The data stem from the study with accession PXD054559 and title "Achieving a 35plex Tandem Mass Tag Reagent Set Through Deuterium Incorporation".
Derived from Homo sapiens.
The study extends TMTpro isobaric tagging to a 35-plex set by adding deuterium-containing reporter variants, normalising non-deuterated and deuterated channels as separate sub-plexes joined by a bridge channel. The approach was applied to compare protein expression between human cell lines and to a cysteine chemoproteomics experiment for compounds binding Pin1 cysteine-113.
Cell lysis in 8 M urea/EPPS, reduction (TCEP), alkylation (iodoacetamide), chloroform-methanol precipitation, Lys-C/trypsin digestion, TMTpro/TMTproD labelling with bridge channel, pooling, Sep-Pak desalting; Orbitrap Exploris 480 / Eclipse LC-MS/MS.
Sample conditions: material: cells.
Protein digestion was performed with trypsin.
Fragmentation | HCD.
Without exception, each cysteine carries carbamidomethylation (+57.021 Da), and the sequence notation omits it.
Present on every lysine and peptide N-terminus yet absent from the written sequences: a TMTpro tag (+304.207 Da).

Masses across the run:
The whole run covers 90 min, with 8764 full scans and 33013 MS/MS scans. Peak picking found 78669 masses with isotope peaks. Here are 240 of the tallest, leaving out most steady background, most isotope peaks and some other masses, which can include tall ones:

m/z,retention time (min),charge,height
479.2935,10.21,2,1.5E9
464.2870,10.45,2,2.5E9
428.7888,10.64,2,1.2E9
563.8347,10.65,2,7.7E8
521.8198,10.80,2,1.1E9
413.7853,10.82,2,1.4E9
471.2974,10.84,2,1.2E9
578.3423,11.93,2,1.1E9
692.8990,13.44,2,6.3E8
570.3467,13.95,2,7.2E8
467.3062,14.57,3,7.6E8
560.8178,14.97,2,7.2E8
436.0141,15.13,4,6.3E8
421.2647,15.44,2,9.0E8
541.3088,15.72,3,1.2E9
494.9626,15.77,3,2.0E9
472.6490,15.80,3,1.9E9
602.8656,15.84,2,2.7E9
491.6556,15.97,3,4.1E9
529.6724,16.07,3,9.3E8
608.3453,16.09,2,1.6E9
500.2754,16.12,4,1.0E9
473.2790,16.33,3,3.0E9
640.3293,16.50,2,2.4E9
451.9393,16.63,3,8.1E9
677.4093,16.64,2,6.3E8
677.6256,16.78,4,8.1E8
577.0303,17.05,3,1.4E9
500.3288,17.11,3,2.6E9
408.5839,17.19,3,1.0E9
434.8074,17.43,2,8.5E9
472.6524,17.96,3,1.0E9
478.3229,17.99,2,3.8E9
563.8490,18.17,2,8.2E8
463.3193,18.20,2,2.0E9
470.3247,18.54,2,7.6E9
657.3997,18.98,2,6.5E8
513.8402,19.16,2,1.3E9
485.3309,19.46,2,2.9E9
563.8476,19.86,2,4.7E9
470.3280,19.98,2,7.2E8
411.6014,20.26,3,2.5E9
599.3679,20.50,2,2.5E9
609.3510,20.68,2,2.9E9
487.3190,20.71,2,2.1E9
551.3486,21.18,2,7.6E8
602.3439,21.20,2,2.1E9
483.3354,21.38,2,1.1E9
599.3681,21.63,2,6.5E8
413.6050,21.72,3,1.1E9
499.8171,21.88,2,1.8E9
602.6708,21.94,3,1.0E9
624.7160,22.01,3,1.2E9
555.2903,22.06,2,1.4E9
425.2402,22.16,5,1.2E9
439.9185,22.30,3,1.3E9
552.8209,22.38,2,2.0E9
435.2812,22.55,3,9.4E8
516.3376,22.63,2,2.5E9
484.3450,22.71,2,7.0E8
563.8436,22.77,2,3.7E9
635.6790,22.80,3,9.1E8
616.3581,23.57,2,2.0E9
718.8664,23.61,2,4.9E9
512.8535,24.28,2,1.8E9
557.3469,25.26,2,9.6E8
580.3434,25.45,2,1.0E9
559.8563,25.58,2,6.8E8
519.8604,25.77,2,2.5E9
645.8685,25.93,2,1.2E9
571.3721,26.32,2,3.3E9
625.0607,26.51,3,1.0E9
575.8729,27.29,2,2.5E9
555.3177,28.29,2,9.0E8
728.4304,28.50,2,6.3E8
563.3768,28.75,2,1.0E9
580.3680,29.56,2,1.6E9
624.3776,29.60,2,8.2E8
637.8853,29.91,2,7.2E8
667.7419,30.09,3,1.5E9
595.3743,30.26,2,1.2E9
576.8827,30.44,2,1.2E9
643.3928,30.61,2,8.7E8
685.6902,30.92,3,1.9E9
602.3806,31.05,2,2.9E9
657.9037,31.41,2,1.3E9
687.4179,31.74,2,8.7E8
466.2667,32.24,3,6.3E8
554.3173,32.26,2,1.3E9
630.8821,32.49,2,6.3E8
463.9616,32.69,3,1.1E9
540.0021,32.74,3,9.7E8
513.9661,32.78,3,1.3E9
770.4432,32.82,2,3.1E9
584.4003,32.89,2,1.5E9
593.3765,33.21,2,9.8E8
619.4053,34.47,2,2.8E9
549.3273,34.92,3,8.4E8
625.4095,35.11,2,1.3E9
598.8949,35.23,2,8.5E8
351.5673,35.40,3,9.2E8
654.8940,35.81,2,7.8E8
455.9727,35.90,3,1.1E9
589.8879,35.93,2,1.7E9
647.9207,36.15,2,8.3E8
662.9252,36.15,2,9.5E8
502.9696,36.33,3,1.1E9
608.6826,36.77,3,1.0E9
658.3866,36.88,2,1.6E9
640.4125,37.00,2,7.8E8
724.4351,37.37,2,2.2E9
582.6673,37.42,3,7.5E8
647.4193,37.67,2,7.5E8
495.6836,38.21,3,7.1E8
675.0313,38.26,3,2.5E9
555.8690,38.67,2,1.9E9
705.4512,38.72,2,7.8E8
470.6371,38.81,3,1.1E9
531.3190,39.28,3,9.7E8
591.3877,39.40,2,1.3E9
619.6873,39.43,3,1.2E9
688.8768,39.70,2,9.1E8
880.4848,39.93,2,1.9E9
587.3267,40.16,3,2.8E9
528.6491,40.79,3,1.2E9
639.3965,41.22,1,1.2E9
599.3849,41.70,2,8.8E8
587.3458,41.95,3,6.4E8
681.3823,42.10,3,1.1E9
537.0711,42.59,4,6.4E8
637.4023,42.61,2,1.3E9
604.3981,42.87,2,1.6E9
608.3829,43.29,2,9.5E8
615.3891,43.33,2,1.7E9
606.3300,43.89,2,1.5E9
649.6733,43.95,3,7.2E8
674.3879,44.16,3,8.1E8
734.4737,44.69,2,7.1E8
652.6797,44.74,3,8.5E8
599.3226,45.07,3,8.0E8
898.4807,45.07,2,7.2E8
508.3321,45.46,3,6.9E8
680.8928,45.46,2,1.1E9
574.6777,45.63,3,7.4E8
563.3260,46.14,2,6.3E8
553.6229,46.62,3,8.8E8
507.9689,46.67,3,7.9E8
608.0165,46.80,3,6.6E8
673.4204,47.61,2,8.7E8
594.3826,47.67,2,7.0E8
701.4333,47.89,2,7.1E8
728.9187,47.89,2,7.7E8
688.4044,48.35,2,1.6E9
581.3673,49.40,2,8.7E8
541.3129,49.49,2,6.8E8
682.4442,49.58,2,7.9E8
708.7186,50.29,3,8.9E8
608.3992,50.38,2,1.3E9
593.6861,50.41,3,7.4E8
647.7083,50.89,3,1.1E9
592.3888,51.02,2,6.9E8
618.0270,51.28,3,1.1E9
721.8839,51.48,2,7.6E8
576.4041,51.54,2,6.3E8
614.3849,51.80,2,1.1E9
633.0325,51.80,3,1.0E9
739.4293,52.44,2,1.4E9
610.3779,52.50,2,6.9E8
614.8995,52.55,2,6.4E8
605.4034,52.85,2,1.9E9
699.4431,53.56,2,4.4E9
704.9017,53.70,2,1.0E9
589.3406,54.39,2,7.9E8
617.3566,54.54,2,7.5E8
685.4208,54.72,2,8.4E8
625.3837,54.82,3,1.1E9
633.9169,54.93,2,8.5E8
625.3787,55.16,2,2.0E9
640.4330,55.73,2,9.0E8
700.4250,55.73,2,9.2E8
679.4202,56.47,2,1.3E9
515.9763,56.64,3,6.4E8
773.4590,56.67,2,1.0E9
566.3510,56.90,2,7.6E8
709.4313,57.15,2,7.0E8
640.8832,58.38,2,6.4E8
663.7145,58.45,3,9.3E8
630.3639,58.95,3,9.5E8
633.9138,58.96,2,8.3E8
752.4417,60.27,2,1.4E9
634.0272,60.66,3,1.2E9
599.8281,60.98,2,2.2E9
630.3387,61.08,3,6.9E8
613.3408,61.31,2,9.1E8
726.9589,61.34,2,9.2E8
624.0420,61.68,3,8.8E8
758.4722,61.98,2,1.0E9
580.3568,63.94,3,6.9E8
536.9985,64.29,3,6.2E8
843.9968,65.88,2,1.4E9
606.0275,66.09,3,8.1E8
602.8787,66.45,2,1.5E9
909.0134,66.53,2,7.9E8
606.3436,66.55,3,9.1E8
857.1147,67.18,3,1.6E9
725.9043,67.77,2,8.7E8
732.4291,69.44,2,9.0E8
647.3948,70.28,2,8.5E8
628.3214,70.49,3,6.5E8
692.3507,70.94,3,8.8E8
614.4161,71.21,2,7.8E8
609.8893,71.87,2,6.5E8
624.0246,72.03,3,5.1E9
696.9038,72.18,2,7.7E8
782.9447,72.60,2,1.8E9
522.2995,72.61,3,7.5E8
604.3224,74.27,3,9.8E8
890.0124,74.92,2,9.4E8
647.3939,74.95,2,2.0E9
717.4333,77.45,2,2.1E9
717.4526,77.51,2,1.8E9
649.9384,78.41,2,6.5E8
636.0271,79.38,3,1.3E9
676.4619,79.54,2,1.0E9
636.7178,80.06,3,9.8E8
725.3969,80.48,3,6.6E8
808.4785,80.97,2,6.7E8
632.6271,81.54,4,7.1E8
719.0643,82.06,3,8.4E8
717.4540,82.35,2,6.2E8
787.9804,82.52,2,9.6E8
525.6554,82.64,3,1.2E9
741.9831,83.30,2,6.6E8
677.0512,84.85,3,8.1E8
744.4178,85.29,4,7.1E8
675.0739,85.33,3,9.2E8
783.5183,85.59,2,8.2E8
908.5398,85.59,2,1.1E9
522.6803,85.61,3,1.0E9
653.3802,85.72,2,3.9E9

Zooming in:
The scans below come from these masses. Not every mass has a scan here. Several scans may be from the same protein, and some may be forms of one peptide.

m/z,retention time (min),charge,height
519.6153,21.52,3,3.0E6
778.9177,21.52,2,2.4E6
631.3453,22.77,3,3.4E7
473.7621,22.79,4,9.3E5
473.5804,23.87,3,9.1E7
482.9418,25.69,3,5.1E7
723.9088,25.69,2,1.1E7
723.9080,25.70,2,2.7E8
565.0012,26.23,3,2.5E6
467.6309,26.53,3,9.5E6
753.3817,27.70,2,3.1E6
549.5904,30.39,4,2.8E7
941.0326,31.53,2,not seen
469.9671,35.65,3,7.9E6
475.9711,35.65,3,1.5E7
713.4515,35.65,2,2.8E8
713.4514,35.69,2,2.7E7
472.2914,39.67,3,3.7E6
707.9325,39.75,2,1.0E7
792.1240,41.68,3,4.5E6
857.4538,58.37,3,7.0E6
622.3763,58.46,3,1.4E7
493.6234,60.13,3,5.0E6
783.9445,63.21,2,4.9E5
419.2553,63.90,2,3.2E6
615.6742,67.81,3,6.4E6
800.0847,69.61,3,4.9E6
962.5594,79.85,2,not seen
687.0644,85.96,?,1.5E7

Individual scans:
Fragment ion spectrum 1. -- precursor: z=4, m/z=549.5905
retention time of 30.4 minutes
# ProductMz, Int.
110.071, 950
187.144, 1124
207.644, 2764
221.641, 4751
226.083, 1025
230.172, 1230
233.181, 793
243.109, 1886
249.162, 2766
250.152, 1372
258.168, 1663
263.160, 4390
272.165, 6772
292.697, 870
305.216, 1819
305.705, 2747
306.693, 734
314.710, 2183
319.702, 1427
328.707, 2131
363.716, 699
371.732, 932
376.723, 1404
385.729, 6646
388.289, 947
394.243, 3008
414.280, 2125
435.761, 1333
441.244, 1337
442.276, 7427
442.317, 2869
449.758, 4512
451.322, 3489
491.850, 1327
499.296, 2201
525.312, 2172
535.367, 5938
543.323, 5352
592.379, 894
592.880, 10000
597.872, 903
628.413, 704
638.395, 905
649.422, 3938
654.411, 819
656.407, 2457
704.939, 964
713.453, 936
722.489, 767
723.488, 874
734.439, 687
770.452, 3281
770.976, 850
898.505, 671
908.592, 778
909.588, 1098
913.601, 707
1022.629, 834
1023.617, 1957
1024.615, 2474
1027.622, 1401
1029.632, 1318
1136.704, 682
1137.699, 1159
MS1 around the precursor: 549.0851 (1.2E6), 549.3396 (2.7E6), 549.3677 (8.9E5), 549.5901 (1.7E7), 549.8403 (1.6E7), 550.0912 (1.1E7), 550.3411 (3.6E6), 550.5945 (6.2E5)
Best match: HQSLLQKN[+0.9840]VSK
Estimated probability: 0.50
Close rivals: HQSLLQ[+0.9840]KNVSK (prob. 0.25); HQSLQLKN[+0.9840]VSK (prob. 0.05)
Peaks accounted for (first sequence):
592.88	y5++
442.28	b1
385.73	b4++
221.64	b1++
451.32	y1
770.45	b4
414.28	a1
305.22	cleaved tag
704.94	y7-NH3++
110.07	H immonium
713.45	y7++
734.44	y4-H2O

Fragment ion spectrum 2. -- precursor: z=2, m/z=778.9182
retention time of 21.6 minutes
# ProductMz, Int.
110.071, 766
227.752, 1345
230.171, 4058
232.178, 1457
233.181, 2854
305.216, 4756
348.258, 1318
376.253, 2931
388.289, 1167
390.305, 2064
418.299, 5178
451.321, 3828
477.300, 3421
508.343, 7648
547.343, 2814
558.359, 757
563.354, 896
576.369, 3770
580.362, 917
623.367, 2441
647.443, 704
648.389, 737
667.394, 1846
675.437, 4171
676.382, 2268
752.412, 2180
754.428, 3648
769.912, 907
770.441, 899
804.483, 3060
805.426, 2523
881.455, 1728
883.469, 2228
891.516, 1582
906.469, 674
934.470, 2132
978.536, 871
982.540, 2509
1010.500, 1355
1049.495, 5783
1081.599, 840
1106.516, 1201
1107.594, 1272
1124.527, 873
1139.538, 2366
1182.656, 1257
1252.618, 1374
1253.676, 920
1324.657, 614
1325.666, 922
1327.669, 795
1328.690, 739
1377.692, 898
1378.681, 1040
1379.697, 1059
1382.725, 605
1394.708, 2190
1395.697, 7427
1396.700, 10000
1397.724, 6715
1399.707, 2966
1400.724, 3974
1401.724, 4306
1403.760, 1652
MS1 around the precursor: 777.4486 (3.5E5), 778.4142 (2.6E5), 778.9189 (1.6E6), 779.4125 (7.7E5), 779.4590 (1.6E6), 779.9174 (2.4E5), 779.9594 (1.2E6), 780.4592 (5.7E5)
Best match: LEEEEDGK
Estimated probability: 0.99
Peaks accounted for:
508.34	y2
1049.50	b6
418.30	b1
305.22	cleaved tag
451.32	y1
547.34	b2
805.43	b4
623.37	y3
1139.54	y7
676.38	b3
752.41	y4
934.47	b5
390.31	a1
881.46	y5
1010.50	y6
1106.52	b7
769.91	p-H2O++
648.39	a3
906.47	a5

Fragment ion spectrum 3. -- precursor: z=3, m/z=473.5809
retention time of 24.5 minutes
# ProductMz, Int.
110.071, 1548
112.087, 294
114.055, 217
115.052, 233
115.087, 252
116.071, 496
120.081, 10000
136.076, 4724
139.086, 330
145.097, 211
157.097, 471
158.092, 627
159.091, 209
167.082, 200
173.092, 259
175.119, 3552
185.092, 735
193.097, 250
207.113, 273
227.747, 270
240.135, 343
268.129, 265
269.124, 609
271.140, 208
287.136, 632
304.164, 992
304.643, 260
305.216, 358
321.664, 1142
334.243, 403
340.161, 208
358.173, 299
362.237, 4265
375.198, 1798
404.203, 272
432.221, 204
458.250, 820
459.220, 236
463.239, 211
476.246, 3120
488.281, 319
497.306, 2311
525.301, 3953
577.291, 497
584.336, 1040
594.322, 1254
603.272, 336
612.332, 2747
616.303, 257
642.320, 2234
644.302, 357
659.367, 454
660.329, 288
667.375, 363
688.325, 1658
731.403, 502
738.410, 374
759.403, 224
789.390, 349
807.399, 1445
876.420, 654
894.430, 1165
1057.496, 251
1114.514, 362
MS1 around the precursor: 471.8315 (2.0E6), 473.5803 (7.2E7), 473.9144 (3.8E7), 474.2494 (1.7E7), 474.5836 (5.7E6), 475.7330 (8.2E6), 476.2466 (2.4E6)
Best match: GYSFT[-18.0106]TTAER
Estimated probability: 0.85
Peaks accounted for:
120.08	F immonium
136.08	Y immonium
362.24	b1
525.30	b2
175.12	y1
476.25	y4
612.33	b3
497.31	a2
642.32	y6-H2O
375.20	y3
807.40	y7
594.32	b3-H2O
894.43	y8
321.66	y6-H2O++
584.34	a3
304.16	y2
185.09	T[-18.0106]T internal
876.42	y8-H2O
287.14	y2-NH3
158.09	y1-NH3
731.40	a4
577.29	y5
157.10	T[-18.0106]T-CO internal
334.24	a1
305.22	cleaved tag
789.39	y7-H2O
358.17	y3-NH3
112.09	R-NH3 immonium
660.33	y6
404.20	y7++
173.09	TA internal
1057.50	y9
459.22	y4-NH3
759.40	b4
145.10	TA-CO internal
167.08	T[-18.0106]T-H2O internal

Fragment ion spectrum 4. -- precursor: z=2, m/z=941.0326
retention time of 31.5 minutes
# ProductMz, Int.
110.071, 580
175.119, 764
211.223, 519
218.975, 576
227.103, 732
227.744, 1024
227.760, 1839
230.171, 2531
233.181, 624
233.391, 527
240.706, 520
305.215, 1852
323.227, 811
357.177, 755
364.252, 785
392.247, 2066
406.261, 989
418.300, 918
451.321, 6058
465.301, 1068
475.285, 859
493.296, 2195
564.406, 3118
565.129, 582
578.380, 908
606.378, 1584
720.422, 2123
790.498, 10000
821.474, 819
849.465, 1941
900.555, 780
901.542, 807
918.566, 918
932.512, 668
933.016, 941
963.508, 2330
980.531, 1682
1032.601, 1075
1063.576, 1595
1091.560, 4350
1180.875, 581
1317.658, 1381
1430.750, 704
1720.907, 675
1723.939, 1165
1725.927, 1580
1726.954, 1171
Best match: STLNENQPEIK
Estimated probability: 0.99
Peaks accounted for:
790.50	y4
451.32	y1
1091.56	b7
564.41	y2
963.51	b6
493.30	b2
720.42	b4
392.25	b1
849.47	b5
305.22	cleaved tag
1063.58	a7
606.38	b3
1317.66	b9
1032.60	y6
465.30	a2
933.02	p-NH3++ isotope
918.57	y5
578.38	a3
475.29	b2-H2O
821.47	a5
901.54	y5-NH3
364.25	a1
900.56	y5-H2O
357.18	LNE internal
227.10	PE internal
1430.75	b10
932.51	p-NH3++

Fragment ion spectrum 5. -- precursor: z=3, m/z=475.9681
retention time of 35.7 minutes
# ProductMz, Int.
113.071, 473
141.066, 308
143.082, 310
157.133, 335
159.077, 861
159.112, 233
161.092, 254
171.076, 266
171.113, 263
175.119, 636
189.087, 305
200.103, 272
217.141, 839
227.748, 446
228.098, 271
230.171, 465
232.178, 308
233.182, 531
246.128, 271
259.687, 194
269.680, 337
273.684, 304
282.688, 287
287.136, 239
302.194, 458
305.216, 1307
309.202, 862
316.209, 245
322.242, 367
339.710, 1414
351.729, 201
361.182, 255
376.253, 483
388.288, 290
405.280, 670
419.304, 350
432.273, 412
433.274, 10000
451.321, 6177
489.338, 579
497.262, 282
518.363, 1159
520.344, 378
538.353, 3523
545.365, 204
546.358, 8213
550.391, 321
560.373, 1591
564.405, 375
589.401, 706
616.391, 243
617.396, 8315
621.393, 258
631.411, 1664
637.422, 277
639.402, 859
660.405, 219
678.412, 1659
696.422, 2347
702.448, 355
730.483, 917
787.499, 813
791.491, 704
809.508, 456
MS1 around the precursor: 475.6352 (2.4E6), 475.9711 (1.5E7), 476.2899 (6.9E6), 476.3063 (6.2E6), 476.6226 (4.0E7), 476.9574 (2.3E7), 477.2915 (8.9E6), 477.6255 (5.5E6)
Best match: QIALGTSK
Estimated probability: 0.99
Peaks accounted for:
433.27	b1
617.40	b3
546.36	b2
451.32	y1
538.35	y2
696.42	y4
678.41	y4-H2O
339.71	y4-H2O++
305.22	cleaved tag
518.36	a2
730.48	b4
159.08	GT internal
639.40	y3
787.50	b5
589.40	a3
791.49	y5-H2O
405.28	a1
809.51	y5
520.34	y2-H2O
269.68	y2++
141.07	GT-H2O internal
189.09	TS internal
171.08	TS-H2O internal
171.11	LG internal
621.39	y3-H2O
161.09	TS-CO internal

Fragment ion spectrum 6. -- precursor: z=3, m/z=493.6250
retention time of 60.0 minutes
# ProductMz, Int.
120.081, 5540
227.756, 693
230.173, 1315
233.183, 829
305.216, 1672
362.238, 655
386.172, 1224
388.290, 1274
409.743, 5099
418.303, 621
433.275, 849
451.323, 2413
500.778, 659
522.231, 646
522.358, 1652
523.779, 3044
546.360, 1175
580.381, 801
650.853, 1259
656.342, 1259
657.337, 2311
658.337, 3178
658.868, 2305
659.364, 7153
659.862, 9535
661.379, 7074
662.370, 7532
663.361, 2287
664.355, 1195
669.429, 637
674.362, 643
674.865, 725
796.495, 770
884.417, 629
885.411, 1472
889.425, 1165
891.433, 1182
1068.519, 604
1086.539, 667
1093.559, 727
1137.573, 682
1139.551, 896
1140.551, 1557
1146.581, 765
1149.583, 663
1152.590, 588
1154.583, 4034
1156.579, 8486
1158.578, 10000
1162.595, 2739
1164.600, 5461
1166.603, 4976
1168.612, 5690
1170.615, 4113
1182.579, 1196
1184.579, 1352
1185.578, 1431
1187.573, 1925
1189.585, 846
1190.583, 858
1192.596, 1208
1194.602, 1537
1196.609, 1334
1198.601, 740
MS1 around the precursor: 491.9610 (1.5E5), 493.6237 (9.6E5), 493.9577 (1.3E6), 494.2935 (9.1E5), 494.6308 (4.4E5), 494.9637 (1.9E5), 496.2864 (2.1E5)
Best match: not identified

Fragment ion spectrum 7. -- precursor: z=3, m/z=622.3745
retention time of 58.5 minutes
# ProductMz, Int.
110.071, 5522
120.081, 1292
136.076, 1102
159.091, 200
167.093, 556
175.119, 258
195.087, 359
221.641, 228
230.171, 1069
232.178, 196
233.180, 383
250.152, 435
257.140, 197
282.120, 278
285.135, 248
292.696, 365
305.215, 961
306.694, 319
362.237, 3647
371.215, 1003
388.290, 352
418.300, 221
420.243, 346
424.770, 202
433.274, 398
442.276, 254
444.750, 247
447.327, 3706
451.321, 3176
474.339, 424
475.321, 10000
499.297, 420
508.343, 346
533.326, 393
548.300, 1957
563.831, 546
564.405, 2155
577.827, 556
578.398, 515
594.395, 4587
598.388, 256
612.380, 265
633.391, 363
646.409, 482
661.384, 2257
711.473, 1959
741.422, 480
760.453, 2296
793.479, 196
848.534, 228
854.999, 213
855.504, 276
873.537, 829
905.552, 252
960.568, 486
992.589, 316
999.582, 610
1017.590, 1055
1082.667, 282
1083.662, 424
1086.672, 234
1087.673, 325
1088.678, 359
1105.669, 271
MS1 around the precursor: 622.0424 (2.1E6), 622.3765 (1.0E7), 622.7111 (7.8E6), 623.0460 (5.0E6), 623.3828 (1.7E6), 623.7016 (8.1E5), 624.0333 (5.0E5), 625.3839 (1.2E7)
Best match: QDIVLSGHFIK
Estimated probability: 0.99
Peaks accounted for:
110.07	H immonium
451.32	y1
760.45	b4
661.38	b3
564.41	y2
711.47	y3
548.30	b2
120.08	F immonium
1017.59	b7
305.22	cleaved tag
873.54	b5
999.58	b7-H2O
167.09	GH-CO internal
577.83	b8++
960.57	b6
433.27	b1
633.39	a3
195.09	GH internal
992.59	y6
282.12	SGH internal
1105.67	y7
905.55	y5
285.14	HF internal
848.53	y4
424.77	y4++
257.14	HF-CO internal

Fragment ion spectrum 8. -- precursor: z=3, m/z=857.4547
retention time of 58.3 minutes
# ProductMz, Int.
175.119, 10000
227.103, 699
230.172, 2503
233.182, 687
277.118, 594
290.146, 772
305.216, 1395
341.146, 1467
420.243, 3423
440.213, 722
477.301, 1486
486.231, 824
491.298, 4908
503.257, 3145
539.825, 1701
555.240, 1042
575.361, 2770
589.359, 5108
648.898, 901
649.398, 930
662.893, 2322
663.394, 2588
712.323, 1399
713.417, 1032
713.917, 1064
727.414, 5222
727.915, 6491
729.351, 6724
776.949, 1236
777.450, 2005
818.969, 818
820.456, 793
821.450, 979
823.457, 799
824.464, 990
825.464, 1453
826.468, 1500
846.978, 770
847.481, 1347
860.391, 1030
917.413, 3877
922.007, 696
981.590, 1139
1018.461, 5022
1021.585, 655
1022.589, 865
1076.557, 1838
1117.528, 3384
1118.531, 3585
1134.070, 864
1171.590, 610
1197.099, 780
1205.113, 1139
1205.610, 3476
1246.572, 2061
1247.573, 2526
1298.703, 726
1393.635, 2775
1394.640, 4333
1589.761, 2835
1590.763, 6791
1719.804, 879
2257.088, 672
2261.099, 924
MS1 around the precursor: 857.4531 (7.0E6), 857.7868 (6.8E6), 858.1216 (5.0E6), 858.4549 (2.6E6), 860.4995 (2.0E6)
Best match: DKEPVFEVTGMPENVDR
Estimated probability: 0.99
Peaks accounted for:
175.12	y1
729.35	y6
727.92	b7++ isotope
727.41	b7++
589.36	b5++
1018.46	y9
491.30	b3++
1394.64	y12 isotope
917.41	y8
1118.53	y10 isotope
420.24	b1
1117.53	y10
503.26	y4
1589.76	y14
1393.64	y12
663.39	b6++ isotope
1247.57	y11 isotope
662.89	b6++
1246.57	y11
777.45	b8++ isotope
539.83	b4++
341.15	PEN internal
712.32	y6-NH3
305.22	cleaved tag
847.48	b10-H2O++ isotope
776.95	b8++
981.59	b3
555.24	PENVD internal
860.39	y7
486.23	y4-NH3
290.15	y2
846.98	b10-H2O++
440.21	PENV internal
227.10	EP internal
277.12	FE internal

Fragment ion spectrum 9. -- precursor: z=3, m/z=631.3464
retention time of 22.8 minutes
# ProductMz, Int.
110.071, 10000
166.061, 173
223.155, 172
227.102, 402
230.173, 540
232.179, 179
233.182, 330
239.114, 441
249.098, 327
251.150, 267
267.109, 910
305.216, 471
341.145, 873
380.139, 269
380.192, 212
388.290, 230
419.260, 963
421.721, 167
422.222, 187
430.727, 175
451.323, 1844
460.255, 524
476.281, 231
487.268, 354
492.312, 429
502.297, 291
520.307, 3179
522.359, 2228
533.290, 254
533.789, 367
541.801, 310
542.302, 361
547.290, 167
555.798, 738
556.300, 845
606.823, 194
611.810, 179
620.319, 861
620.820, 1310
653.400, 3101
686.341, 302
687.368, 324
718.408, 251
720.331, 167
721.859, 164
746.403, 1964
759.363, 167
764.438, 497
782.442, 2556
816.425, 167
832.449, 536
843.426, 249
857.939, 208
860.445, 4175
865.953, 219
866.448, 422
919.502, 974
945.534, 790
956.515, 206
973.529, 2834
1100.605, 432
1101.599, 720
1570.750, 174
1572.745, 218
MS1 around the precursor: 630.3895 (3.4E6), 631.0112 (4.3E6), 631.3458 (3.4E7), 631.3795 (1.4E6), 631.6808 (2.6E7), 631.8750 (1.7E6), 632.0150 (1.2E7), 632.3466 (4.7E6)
Best match: NTPENLHEMAK
Estimated probability: 0.99
Peaks accounted for:
110.07	H immonium
860.45	b5
520.31	b2
653.40	y3
973.53	b6
782.44	y4
522.36	y2
746.40	b4
451.32	y1
620.82	b8++ isotope
919.50	y5
419.26	b1
267.11	HE internal
341.15	PEN internal
620.32	b8++
556.30	b7++ isotope
945.53	a6
555.80	b7++
832.45	a5
460.26	y5++
764.44	y4-H2O
305.22	cleaved tag
239.11	HE-CO internal
492.31	a2
227.10	PE internal
249.10	HE-H2O internal
502.30	b2-H2O
251.15	LH internal
718.41	a4
843.43	b5-NH3
380.19	LHE internal
611.81	b8-NH3++
223.16	LH-CO internal
547.29	b7-NH3++
720.33	PENLHE internal

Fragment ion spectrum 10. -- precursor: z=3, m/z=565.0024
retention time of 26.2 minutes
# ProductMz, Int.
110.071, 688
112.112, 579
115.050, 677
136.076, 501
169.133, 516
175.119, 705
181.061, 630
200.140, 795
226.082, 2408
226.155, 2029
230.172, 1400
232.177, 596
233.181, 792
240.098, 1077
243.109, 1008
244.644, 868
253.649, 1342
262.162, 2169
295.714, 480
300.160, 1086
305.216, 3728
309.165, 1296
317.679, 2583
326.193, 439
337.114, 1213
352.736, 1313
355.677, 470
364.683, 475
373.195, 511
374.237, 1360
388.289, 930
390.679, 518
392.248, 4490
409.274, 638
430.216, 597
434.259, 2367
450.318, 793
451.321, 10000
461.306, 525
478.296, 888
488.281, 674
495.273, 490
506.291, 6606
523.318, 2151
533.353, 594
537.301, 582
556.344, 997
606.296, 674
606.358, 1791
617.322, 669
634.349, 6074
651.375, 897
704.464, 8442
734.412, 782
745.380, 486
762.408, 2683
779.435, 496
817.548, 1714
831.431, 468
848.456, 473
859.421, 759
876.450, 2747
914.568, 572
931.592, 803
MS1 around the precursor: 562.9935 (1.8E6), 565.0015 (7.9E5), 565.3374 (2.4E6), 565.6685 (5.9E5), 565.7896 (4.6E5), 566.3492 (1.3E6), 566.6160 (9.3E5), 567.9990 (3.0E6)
Best match: SNQQNLGT[-18.0106]IK
Estimated probability: 0.85
Peaks accounted for:
451.32	y1
704.46	y4
506.29	b2
634.35	b3
392.25	b1
305.22	cleaved tag
876.45	b5
762.41	b4
606.36	a3
817.55	y5
352.74	y4++
243.11	NQ internal
651.38	y9++
478.30	a2
931.59	y6
734.41	a4
859.42	b5-NH3
488.28	b2-H2O
617.32	b3-NH3
409.27	y5++
914.57	y6-NH3
745.38	b4-NH3
848.46	a5

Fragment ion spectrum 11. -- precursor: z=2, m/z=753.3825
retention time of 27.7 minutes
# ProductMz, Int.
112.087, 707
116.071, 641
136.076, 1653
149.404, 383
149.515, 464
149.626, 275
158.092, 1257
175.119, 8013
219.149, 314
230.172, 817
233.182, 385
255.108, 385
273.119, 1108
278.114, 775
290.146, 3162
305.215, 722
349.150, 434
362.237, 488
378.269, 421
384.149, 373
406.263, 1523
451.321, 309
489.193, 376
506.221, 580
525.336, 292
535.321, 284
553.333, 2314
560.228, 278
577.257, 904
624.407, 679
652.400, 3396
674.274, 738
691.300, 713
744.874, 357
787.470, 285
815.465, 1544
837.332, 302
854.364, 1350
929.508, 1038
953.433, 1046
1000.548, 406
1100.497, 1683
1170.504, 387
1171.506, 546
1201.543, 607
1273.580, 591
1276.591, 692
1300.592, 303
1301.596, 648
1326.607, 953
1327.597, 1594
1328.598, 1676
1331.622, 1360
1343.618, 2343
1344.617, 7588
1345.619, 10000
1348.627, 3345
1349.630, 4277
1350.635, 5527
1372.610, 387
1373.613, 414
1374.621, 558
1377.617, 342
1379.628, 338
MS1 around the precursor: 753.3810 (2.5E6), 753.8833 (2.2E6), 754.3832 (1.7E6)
Best match: TFVYNASEDR
Estimated probability: 0.99
Peaks accounted for:
175.12	y1
652.40	b3
290.15	y2
553.33	b2
1100.50	y9
136.08	Y immonium
815.47	b4
406.26	b1
854.36	y7
158.09	y1-NH3
273.12	y2-NH3
953.43	y8
929.51	b5
577.26	y5
278.11	YN internal
674.27	y6-NH3
305.22	cleaved tag
691.30	y6
112.09	R-NH3 immonium
624.41	a3
506.22	y4
349.15	YNA internal
378.27	a1
1000.55	b6
489.19	y4-NH3
744.87	p-NH3++
837.33	y7-NH3
525.34	a2
787.47	a4
535.32	b2-H2O
560.23	y5-NH3

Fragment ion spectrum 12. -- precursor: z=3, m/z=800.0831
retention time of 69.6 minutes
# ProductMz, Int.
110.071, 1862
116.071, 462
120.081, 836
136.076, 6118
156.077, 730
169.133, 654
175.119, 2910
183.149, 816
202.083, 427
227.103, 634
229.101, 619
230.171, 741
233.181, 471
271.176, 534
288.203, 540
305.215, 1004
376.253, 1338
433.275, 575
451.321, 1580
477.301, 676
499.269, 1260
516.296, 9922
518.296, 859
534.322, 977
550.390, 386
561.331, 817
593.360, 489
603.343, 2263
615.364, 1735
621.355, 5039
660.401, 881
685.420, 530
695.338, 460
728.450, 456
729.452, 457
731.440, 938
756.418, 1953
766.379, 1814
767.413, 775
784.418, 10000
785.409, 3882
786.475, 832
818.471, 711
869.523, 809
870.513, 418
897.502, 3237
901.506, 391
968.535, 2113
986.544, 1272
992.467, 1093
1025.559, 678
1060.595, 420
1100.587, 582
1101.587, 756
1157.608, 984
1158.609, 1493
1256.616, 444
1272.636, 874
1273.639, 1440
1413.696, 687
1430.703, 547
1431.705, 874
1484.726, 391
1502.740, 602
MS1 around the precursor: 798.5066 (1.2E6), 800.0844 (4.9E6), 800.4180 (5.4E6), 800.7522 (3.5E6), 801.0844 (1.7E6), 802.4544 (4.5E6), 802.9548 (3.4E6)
Best match: ATGSYIAGTN[+0.9840]GNSNGLVPMLR
Estimated probability: 0.90
Close rivals: ATGSYIAGTNGN[+0.9840]SNGLVPMLR (prob. 0.10)
Same sequence; the site is what is uncertain.
Peaks accounted for (first sequence):
784.42	b5
516.30	y4
136.08	Y immonium
621.36	b4
897.50	b6
175.12	y1
603.34	b4-H2O
968.54	b7
756.42	a5
615.36	y5
376.25	b1
986.54	y9
499.27	y4-NH3
305.22	cleaved tag
1157.61	y11
534.32	b3
1272.64	y12
1431.71	y14 isotope
1101.59	y10 isotope
1025.56	b8
477.30	b2
229.10	PM internal
1100.59	y10
1430.70	y14
288.20	y2
271.18	y2-NH3
593.36	a4
728.45	y6
202.08	NS internal
1484.73	y15-NH3

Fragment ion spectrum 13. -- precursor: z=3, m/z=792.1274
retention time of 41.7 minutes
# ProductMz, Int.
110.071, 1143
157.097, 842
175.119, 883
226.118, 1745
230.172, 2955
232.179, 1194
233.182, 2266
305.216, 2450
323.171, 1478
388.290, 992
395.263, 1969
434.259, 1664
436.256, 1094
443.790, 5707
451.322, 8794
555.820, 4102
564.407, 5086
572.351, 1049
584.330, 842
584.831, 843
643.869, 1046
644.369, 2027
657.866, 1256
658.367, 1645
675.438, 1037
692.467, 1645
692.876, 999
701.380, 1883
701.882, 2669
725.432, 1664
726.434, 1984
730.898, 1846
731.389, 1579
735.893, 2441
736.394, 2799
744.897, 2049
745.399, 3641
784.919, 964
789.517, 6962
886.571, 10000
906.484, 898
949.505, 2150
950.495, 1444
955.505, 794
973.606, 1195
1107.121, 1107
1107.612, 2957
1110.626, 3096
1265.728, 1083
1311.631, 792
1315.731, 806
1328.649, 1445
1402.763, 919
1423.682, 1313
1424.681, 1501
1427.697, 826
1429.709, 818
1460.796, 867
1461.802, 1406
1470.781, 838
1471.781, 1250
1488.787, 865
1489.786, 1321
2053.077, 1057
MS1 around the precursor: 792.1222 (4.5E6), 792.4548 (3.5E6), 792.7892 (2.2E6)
Best match: EKEN[+0.9840]GFSSPPQIK
Estimated probability: 0.90
Peaks accounted for:
886.57	y5
451.32	y1
789.52	y4
443.79	y5++
564.41	y2
555.82	b4++
745.40	b8++ isotope
1110.63	b4
736.39	b8-H2O++ isotope
701.88	b7++ isotope
305.22	cleaved tag
735.89	b8-H2O++
744.90	b8++
395.26	y4++
701.38	b7++
226.12	PQ internal
434.26	b1
658.37	b6++ isotope
692.47	y3
323.17	PPQ internal
1461.80	a8 isotope
1489.79	b8 isotope
657.87	b6++
1471.78	b8-H2O isotope
973.61	y6
436.26	PPQI internal
675.44	y3-NH3
1460.80	a8
1488.79	b8
584.83	b5++ isotope
584.33	b5++
1470.78	b8-H2O

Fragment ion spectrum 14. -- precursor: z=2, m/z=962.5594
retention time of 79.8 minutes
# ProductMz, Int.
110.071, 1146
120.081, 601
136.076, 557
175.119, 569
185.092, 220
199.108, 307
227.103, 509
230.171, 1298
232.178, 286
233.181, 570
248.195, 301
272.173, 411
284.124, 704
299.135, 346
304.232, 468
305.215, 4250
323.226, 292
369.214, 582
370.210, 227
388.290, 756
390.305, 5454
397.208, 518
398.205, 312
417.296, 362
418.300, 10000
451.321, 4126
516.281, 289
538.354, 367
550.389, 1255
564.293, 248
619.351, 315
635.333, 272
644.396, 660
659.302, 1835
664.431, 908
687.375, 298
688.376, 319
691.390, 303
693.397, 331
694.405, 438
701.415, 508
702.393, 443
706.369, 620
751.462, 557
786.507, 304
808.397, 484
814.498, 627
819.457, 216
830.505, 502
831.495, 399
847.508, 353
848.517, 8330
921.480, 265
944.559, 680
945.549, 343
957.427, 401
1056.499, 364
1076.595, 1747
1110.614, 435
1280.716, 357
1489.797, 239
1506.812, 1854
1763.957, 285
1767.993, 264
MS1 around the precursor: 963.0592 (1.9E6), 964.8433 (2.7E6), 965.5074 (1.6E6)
Best match: IPEGLFDPSNVK
Estimated probability: 0.99
Peaks accounted for:
418.30	b1
848.52	y5
390.31	a1
305.22	cleaved tag
451.32	y1
1506.81	y11
659.30	PEGLFD internal
1076.60	b7
550.39	y2
664.43	y3
284.12	PEG internal
644.40	b3
814.50	b5
120.08	F immonium
751.46	y4
397.21	PEGL internal
227.10	PE internal
701.42	b4
830.51	y5-H2O
1110.61	y7
831.50	y5-NH3
1280.72	y9
299.14	PSN internal
398.21	PSNV internal
199.11	PE-CO internal
786.51	a5
1489.80	y11-NH3
185.09	PS internal

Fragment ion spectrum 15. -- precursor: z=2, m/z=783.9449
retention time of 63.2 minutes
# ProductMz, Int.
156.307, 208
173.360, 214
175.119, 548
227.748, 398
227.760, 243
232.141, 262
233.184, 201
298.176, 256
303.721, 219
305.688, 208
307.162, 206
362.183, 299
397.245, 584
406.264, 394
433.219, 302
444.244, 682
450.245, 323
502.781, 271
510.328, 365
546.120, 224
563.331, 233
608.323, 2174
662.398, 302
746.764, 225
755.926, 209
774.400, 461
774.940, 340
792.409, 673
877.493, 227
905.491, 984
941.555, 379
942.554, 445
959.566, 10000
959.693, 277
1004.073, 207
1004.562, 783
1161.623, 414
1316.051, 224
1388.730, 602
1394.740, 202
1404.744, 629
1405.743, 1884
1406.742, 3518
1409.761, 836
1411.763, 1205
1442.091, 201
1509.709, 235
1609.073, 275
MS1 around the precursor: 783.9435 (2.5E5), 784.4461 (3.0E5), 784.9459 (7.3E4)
Best match: TSDPSLVIAFGR
Estimated probability: 0.99
Peaks accounted for:
959.57	y9
608.32	b3
905.49	b6
1004.56	b7
792.41	b5
397.25	PSLV internal
175.12	y1
774.40	b5-H2O
942.55	y9-NH3
1161.62	y11
406.26	b1
941.56	y9-H2O
510.33	PSLVI internal
774.94	p-H2O++
450.25	y4
662.40	y6
433.22	y4-NH3
362.18	y3-NH3
232.14	y2
298.18	PSL internal
563.33	y5
877.49	a6

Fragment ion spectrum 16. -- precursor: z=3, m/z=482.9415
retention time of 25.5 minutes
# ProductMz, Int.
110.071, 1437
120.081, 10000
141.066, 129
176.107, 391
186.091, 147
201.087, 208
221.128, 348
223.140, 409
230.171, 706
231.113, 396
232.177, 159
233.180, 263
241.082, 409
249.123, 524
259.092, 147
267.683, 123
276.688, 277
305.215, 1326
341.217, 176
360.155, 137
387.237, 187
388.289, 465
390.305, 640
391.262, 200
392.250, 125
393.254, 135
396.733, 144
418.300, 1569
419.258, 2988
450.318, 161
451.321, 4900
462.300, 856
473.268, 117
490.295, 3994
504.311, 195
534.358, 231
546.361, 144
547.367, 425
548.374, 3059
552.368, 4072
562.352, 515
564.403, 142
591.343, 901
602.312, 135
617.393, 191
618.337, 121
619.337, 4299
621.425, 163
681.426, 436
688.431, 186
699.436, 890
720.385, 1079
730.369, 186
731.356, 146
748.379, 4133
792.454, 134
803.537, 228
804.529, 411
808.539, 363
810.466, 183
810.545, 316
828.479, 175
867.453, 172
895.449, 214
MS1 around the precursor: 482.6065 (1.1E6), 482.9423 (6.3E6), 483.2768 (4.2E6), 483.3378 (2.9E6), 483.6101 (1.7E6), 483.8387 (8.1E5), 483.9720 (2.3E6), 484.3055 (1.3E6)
Best match: NAEEFTK
Estimated probability: 0.90
Peaks accounted for:
120.08	F immonium
451.32	y1
619.34	b3
748.38	b4
552.37	y2
490.30	b2
419.26	b1
305.22	cleaved tag
720.39	a4
591.34	a3
699.44	y3
462.30	a2
249.12	FT internal
681.43	y3-H2O
241.08	EE-H2O internal
231.11	FT-H2O internal
221.13	FT-CO internal
276.69	y2++
534.36	y2-H2O
895.45	b5
201.09	AE internal
391.26	a1
730.37	b4-H2O
810.47	y4-H2O
341.22	y3-H2O++
828.48	y4
867.45	a5
259.09	EE internal
731.36	b4-NH3
602.31	b3-NH3
267.68	y2-H2O++
473.27	b2-NH3

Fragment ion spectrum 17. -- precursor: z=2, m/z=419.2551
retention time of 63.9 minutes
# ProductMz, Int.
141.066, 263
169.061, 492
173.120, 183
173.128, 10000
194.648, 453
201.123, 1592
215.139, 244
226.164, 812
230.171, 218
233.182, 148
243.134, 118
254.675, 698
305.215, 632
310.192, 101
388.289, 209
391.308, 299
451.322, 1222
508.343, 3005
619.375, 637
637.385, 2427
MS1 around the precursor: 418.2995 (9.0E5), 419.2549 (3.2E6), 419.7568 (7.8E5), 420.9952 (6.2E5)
Best match: unknown

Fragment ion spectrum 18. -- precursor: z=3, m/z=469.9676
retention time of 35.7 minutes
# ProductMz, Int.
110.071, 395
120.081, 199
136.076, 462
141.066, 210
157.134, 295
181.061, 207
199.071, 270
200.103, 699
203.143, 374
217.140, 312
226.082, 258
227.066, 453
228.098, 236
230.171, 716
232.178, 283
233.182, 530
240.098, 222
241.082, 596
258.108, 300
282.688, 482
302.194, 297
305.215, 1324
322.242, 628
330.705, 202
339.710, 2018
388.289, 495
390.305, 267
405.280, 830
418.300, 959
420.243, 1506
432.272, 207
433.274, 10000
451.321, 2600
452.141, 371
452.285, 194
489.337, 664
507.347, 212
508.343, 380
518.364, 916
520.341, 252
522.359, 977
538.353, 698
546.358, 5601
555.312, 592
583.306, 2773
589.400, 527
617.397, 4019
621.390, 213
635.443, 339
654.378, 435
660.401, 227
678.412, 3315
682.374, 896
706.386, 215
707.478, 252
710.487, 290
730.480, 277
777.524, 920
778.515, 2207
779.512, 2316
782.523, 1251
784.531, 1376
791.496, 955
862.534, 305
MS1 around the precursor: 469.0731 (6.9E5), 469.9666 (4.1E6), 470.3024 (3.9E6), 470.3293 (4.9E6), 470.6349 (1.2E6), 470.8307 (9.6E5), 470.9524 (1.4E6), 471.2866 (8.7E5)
Against scan 5, this peptide measures about 18.00 Da lighter. Recurring here: scan 5's b1, b2, b3, b4, y1 and y2. Moved by the same mass: that scan's y3 to 621.39, y4 to 678.41, y5 to 791.50.
Best match: QIALGT[-18.0106]SK
Estimated probability: 0.85
Peaks accounted for:
433.27	b1
546.36	b2
617.40	b3
678.41	y4
451.32	y1
339.71	y4++
305.22	cleaved tag
791.50	y5
518.36	a2
405.28	a1
538.35	y2
589.40	a3
862.53	y6
302.19	y3-H2O++
730.48	b4
520.34	y2-H2O
228.10	GT[-18.0106]S internal
660.40	y4-H2O
621.39	y3
141.07	GT[-18.0106] internal
330.71	y4-H2O++

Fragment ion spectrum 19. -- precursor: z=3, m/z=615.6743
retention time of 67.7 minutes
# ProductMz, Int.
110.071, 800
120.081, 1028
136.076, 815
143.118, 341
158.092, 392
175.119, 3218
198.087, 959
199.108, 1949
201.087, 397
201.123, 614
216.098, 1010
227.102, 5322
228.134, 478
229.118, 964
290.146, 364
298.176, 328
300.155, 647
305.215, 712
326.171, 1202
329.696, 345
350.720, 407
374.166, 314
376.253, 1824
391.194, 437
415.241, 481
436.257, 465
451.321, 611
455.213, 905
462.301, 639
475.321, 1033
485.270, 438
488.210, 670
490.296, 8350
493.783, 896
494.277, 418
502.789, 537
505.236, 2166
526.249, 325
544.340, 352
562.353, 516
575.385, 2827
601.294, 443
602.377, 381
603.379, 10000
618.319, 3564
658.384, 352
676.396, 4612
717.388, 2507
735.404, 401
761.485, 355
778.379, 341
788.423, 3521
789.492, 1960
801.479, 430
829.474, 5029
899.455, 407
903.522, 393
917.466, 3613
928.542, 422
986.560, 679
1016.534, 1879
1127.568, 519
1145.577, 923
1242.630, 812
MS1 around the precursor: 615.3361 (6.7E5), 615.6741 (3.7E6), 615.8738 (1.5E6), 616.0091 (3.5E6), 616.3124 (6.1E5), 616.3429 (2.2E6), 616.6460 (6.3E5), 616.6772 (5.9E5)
Best match: ANIPEVEAVLNTDR
Estimated probability: 0.99
Peaks accounted for:
603.38	b3
490.30	b2
227.10	PE internal
829.47	b5
917.47	y8
618.32	y5
788.42	y7
175.12	y1
575.39	a3
717.39	y6
505.24	y4
199.11	PE-CO internal
1016.53	y9
376.25	b1
326.17	PEV internal
216.10	NT internal
229.12	EV internal
198.09	NT-H2O internal
1145.58	y10
455.21	PEVE internal
1242.63	y11
305.22	cleaved tag
488.21	y4-NH3
300.16	VEA internal
462.30	a2
201.12	EV-CO internal
1127.57	y10-H2O
228.13	NI internal
601.29	y5-NH3
391.19	y3
801.48	a5
928.54	b6
899.46	y8-H2O
201.09	EA internal
158.09	y1-NH3
290.15	y2
526.25	PEVEA internal
374.17	y3-NH3

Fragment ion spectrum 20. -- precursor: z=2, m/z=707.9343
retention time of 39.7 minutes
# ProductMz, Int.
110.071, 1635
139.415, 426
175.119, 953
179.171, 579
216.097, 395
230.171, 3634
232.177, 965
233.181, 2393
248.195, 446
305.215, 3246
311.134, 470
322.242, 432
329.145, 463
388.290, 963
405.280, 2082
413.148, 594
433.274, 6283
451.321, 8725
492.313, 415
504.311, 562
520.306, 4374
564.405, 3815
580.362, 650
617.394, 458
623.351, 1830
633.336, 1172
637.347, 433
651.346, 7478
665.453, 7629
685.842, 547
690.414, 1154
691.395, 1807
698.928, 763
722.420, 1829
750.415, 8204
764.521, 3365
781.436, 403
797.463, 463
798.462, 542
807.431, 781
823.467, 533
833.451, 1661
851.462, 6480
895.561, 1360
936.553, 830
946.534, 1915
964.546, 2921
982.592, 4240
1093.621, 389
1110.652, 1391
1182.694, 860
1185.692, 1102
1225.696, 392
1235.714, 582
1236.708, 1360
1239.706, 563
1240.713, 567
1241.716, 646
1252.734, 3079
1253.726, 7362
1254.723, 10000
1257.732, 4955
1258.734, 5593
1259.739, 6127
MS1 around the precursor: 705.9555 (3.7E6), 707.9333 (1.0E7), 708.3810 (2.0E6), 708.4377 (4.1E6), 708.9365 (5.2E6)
Best match: QSMVTLK
Estimated probability: 0.99
Peaks accounted for:
451.32	y1
750.42	b4
665.45	y3
651.35	b3
851.46	b5
433.27	b1
520.31	b2
982.59	y6
564.41	y2
764.52	y4
305.22	cleaved tag
964.55	b6
405.28	a1
946.53	b6-H2O
623.35	a3
722.42	a4
833.45	b5-H2O
895.56	y5
633.34	b3-H2O
936.55	a6
698.93	p-H2O++
823.47	a5
492.31	a2

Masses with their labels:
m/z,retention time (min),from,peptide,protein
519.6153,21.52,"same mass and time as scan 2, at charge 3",LEEEEDGK,TOP1
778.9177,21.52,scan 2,LEEEEDGK,TOP1
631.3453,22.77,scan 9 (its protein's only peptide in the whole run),NTPENLHEMAK,LACTB2 (rests on one peptide)
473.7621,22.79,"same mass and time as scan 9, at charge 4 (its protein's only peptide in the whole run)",NTPENLHEMAK,LACTB2 (rests on one peptide)
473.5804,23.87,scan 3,GYSFT[-18.0106]TTAER,ACTG1 (or a close relative)
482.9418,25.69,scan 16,NAEEFTK,UBE2L3 (or a close relative)
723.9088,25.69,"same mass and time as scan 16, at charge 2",NAEEFTK,UBE2L3 (or a close relative)
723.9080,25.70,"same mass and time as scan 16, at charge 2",NAEEFTK,UBE2L3 (or a close relative)
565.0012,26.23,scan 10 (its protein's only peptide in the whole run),SNQQNLGT[-18.0106]IK,RRM1 (rests on one peptide)
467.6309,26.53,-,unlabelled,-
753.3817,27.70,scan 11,TFVYNASEDR,VCPIP1
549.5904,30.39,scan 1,HQSLLQKN[+0.9840]VSK (uncertain),"MAGI3, if the peptide is right"
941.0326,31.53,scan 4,STLNENQPEIK,MAGI3
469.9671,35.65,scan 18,QIALGT[-18.0106]SK,TOP1
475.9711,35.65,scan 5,QIALGTSK,TOP1
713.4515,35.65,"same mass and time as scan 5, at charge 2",QIALGTSK,TOP1
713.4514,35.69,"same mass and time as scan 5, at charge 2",QIALGTSK,TOP1
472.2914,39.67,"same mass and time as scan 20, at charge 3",QSMVTLK,VCPIP1
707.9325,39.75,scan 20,QSMVTLK,VCPIP1
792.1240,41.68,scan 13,EKEN[+0.9840]GFSSPPQIK,TOP1
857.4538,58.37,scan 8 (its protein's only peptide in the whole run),DKEPVFEVTGMPENVDR,MEX3B (or a close relative) (rests on one peptide)
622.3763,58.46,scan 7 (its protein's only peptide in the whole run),QDIVLSGHFIK,KIF1A (rests on one peptide)
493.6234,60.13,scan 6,unlabelled,-
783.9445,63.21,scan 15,TSDPSLVIAFGR,LAMP1
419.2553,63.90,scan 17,unlabelled,-
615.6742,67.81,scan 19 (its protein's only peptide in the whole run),ANIPEVEAVLNTDR,TRPC4AP (rests on one peptide)
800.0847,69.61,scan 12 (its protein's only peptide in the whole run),ATGSYIAGTN[+0.9840]GNSNGLVPMLR (site uncertain),RRM1 (rests on one peptide)
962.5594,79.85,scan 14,IPEGLFDPSNVK,ACTL6A (or a close relative)
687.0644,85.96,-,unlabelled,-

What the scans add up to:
- Scans 2, 5, 13 and 18: 3 peptides of DNA topoisomerase 1 (TOP1, P11387). These scans cover residues 105-117, 165-172 and 713-720 of its 765 residues.
- Scans 10 and 12: 2 peptides of Ribonucleoside-diphosphate reductase large subunit (RRM1, P23921). These scans cover residues 257-277 and 415-424 of its 792 residues.
- Scans 11 and 20: 2 peptides of Deubiquitinating protein VCPIP1 (VCPIP1, Q96JH7). These scans cover residues 786-792 and 949-958 of its 1222 residues.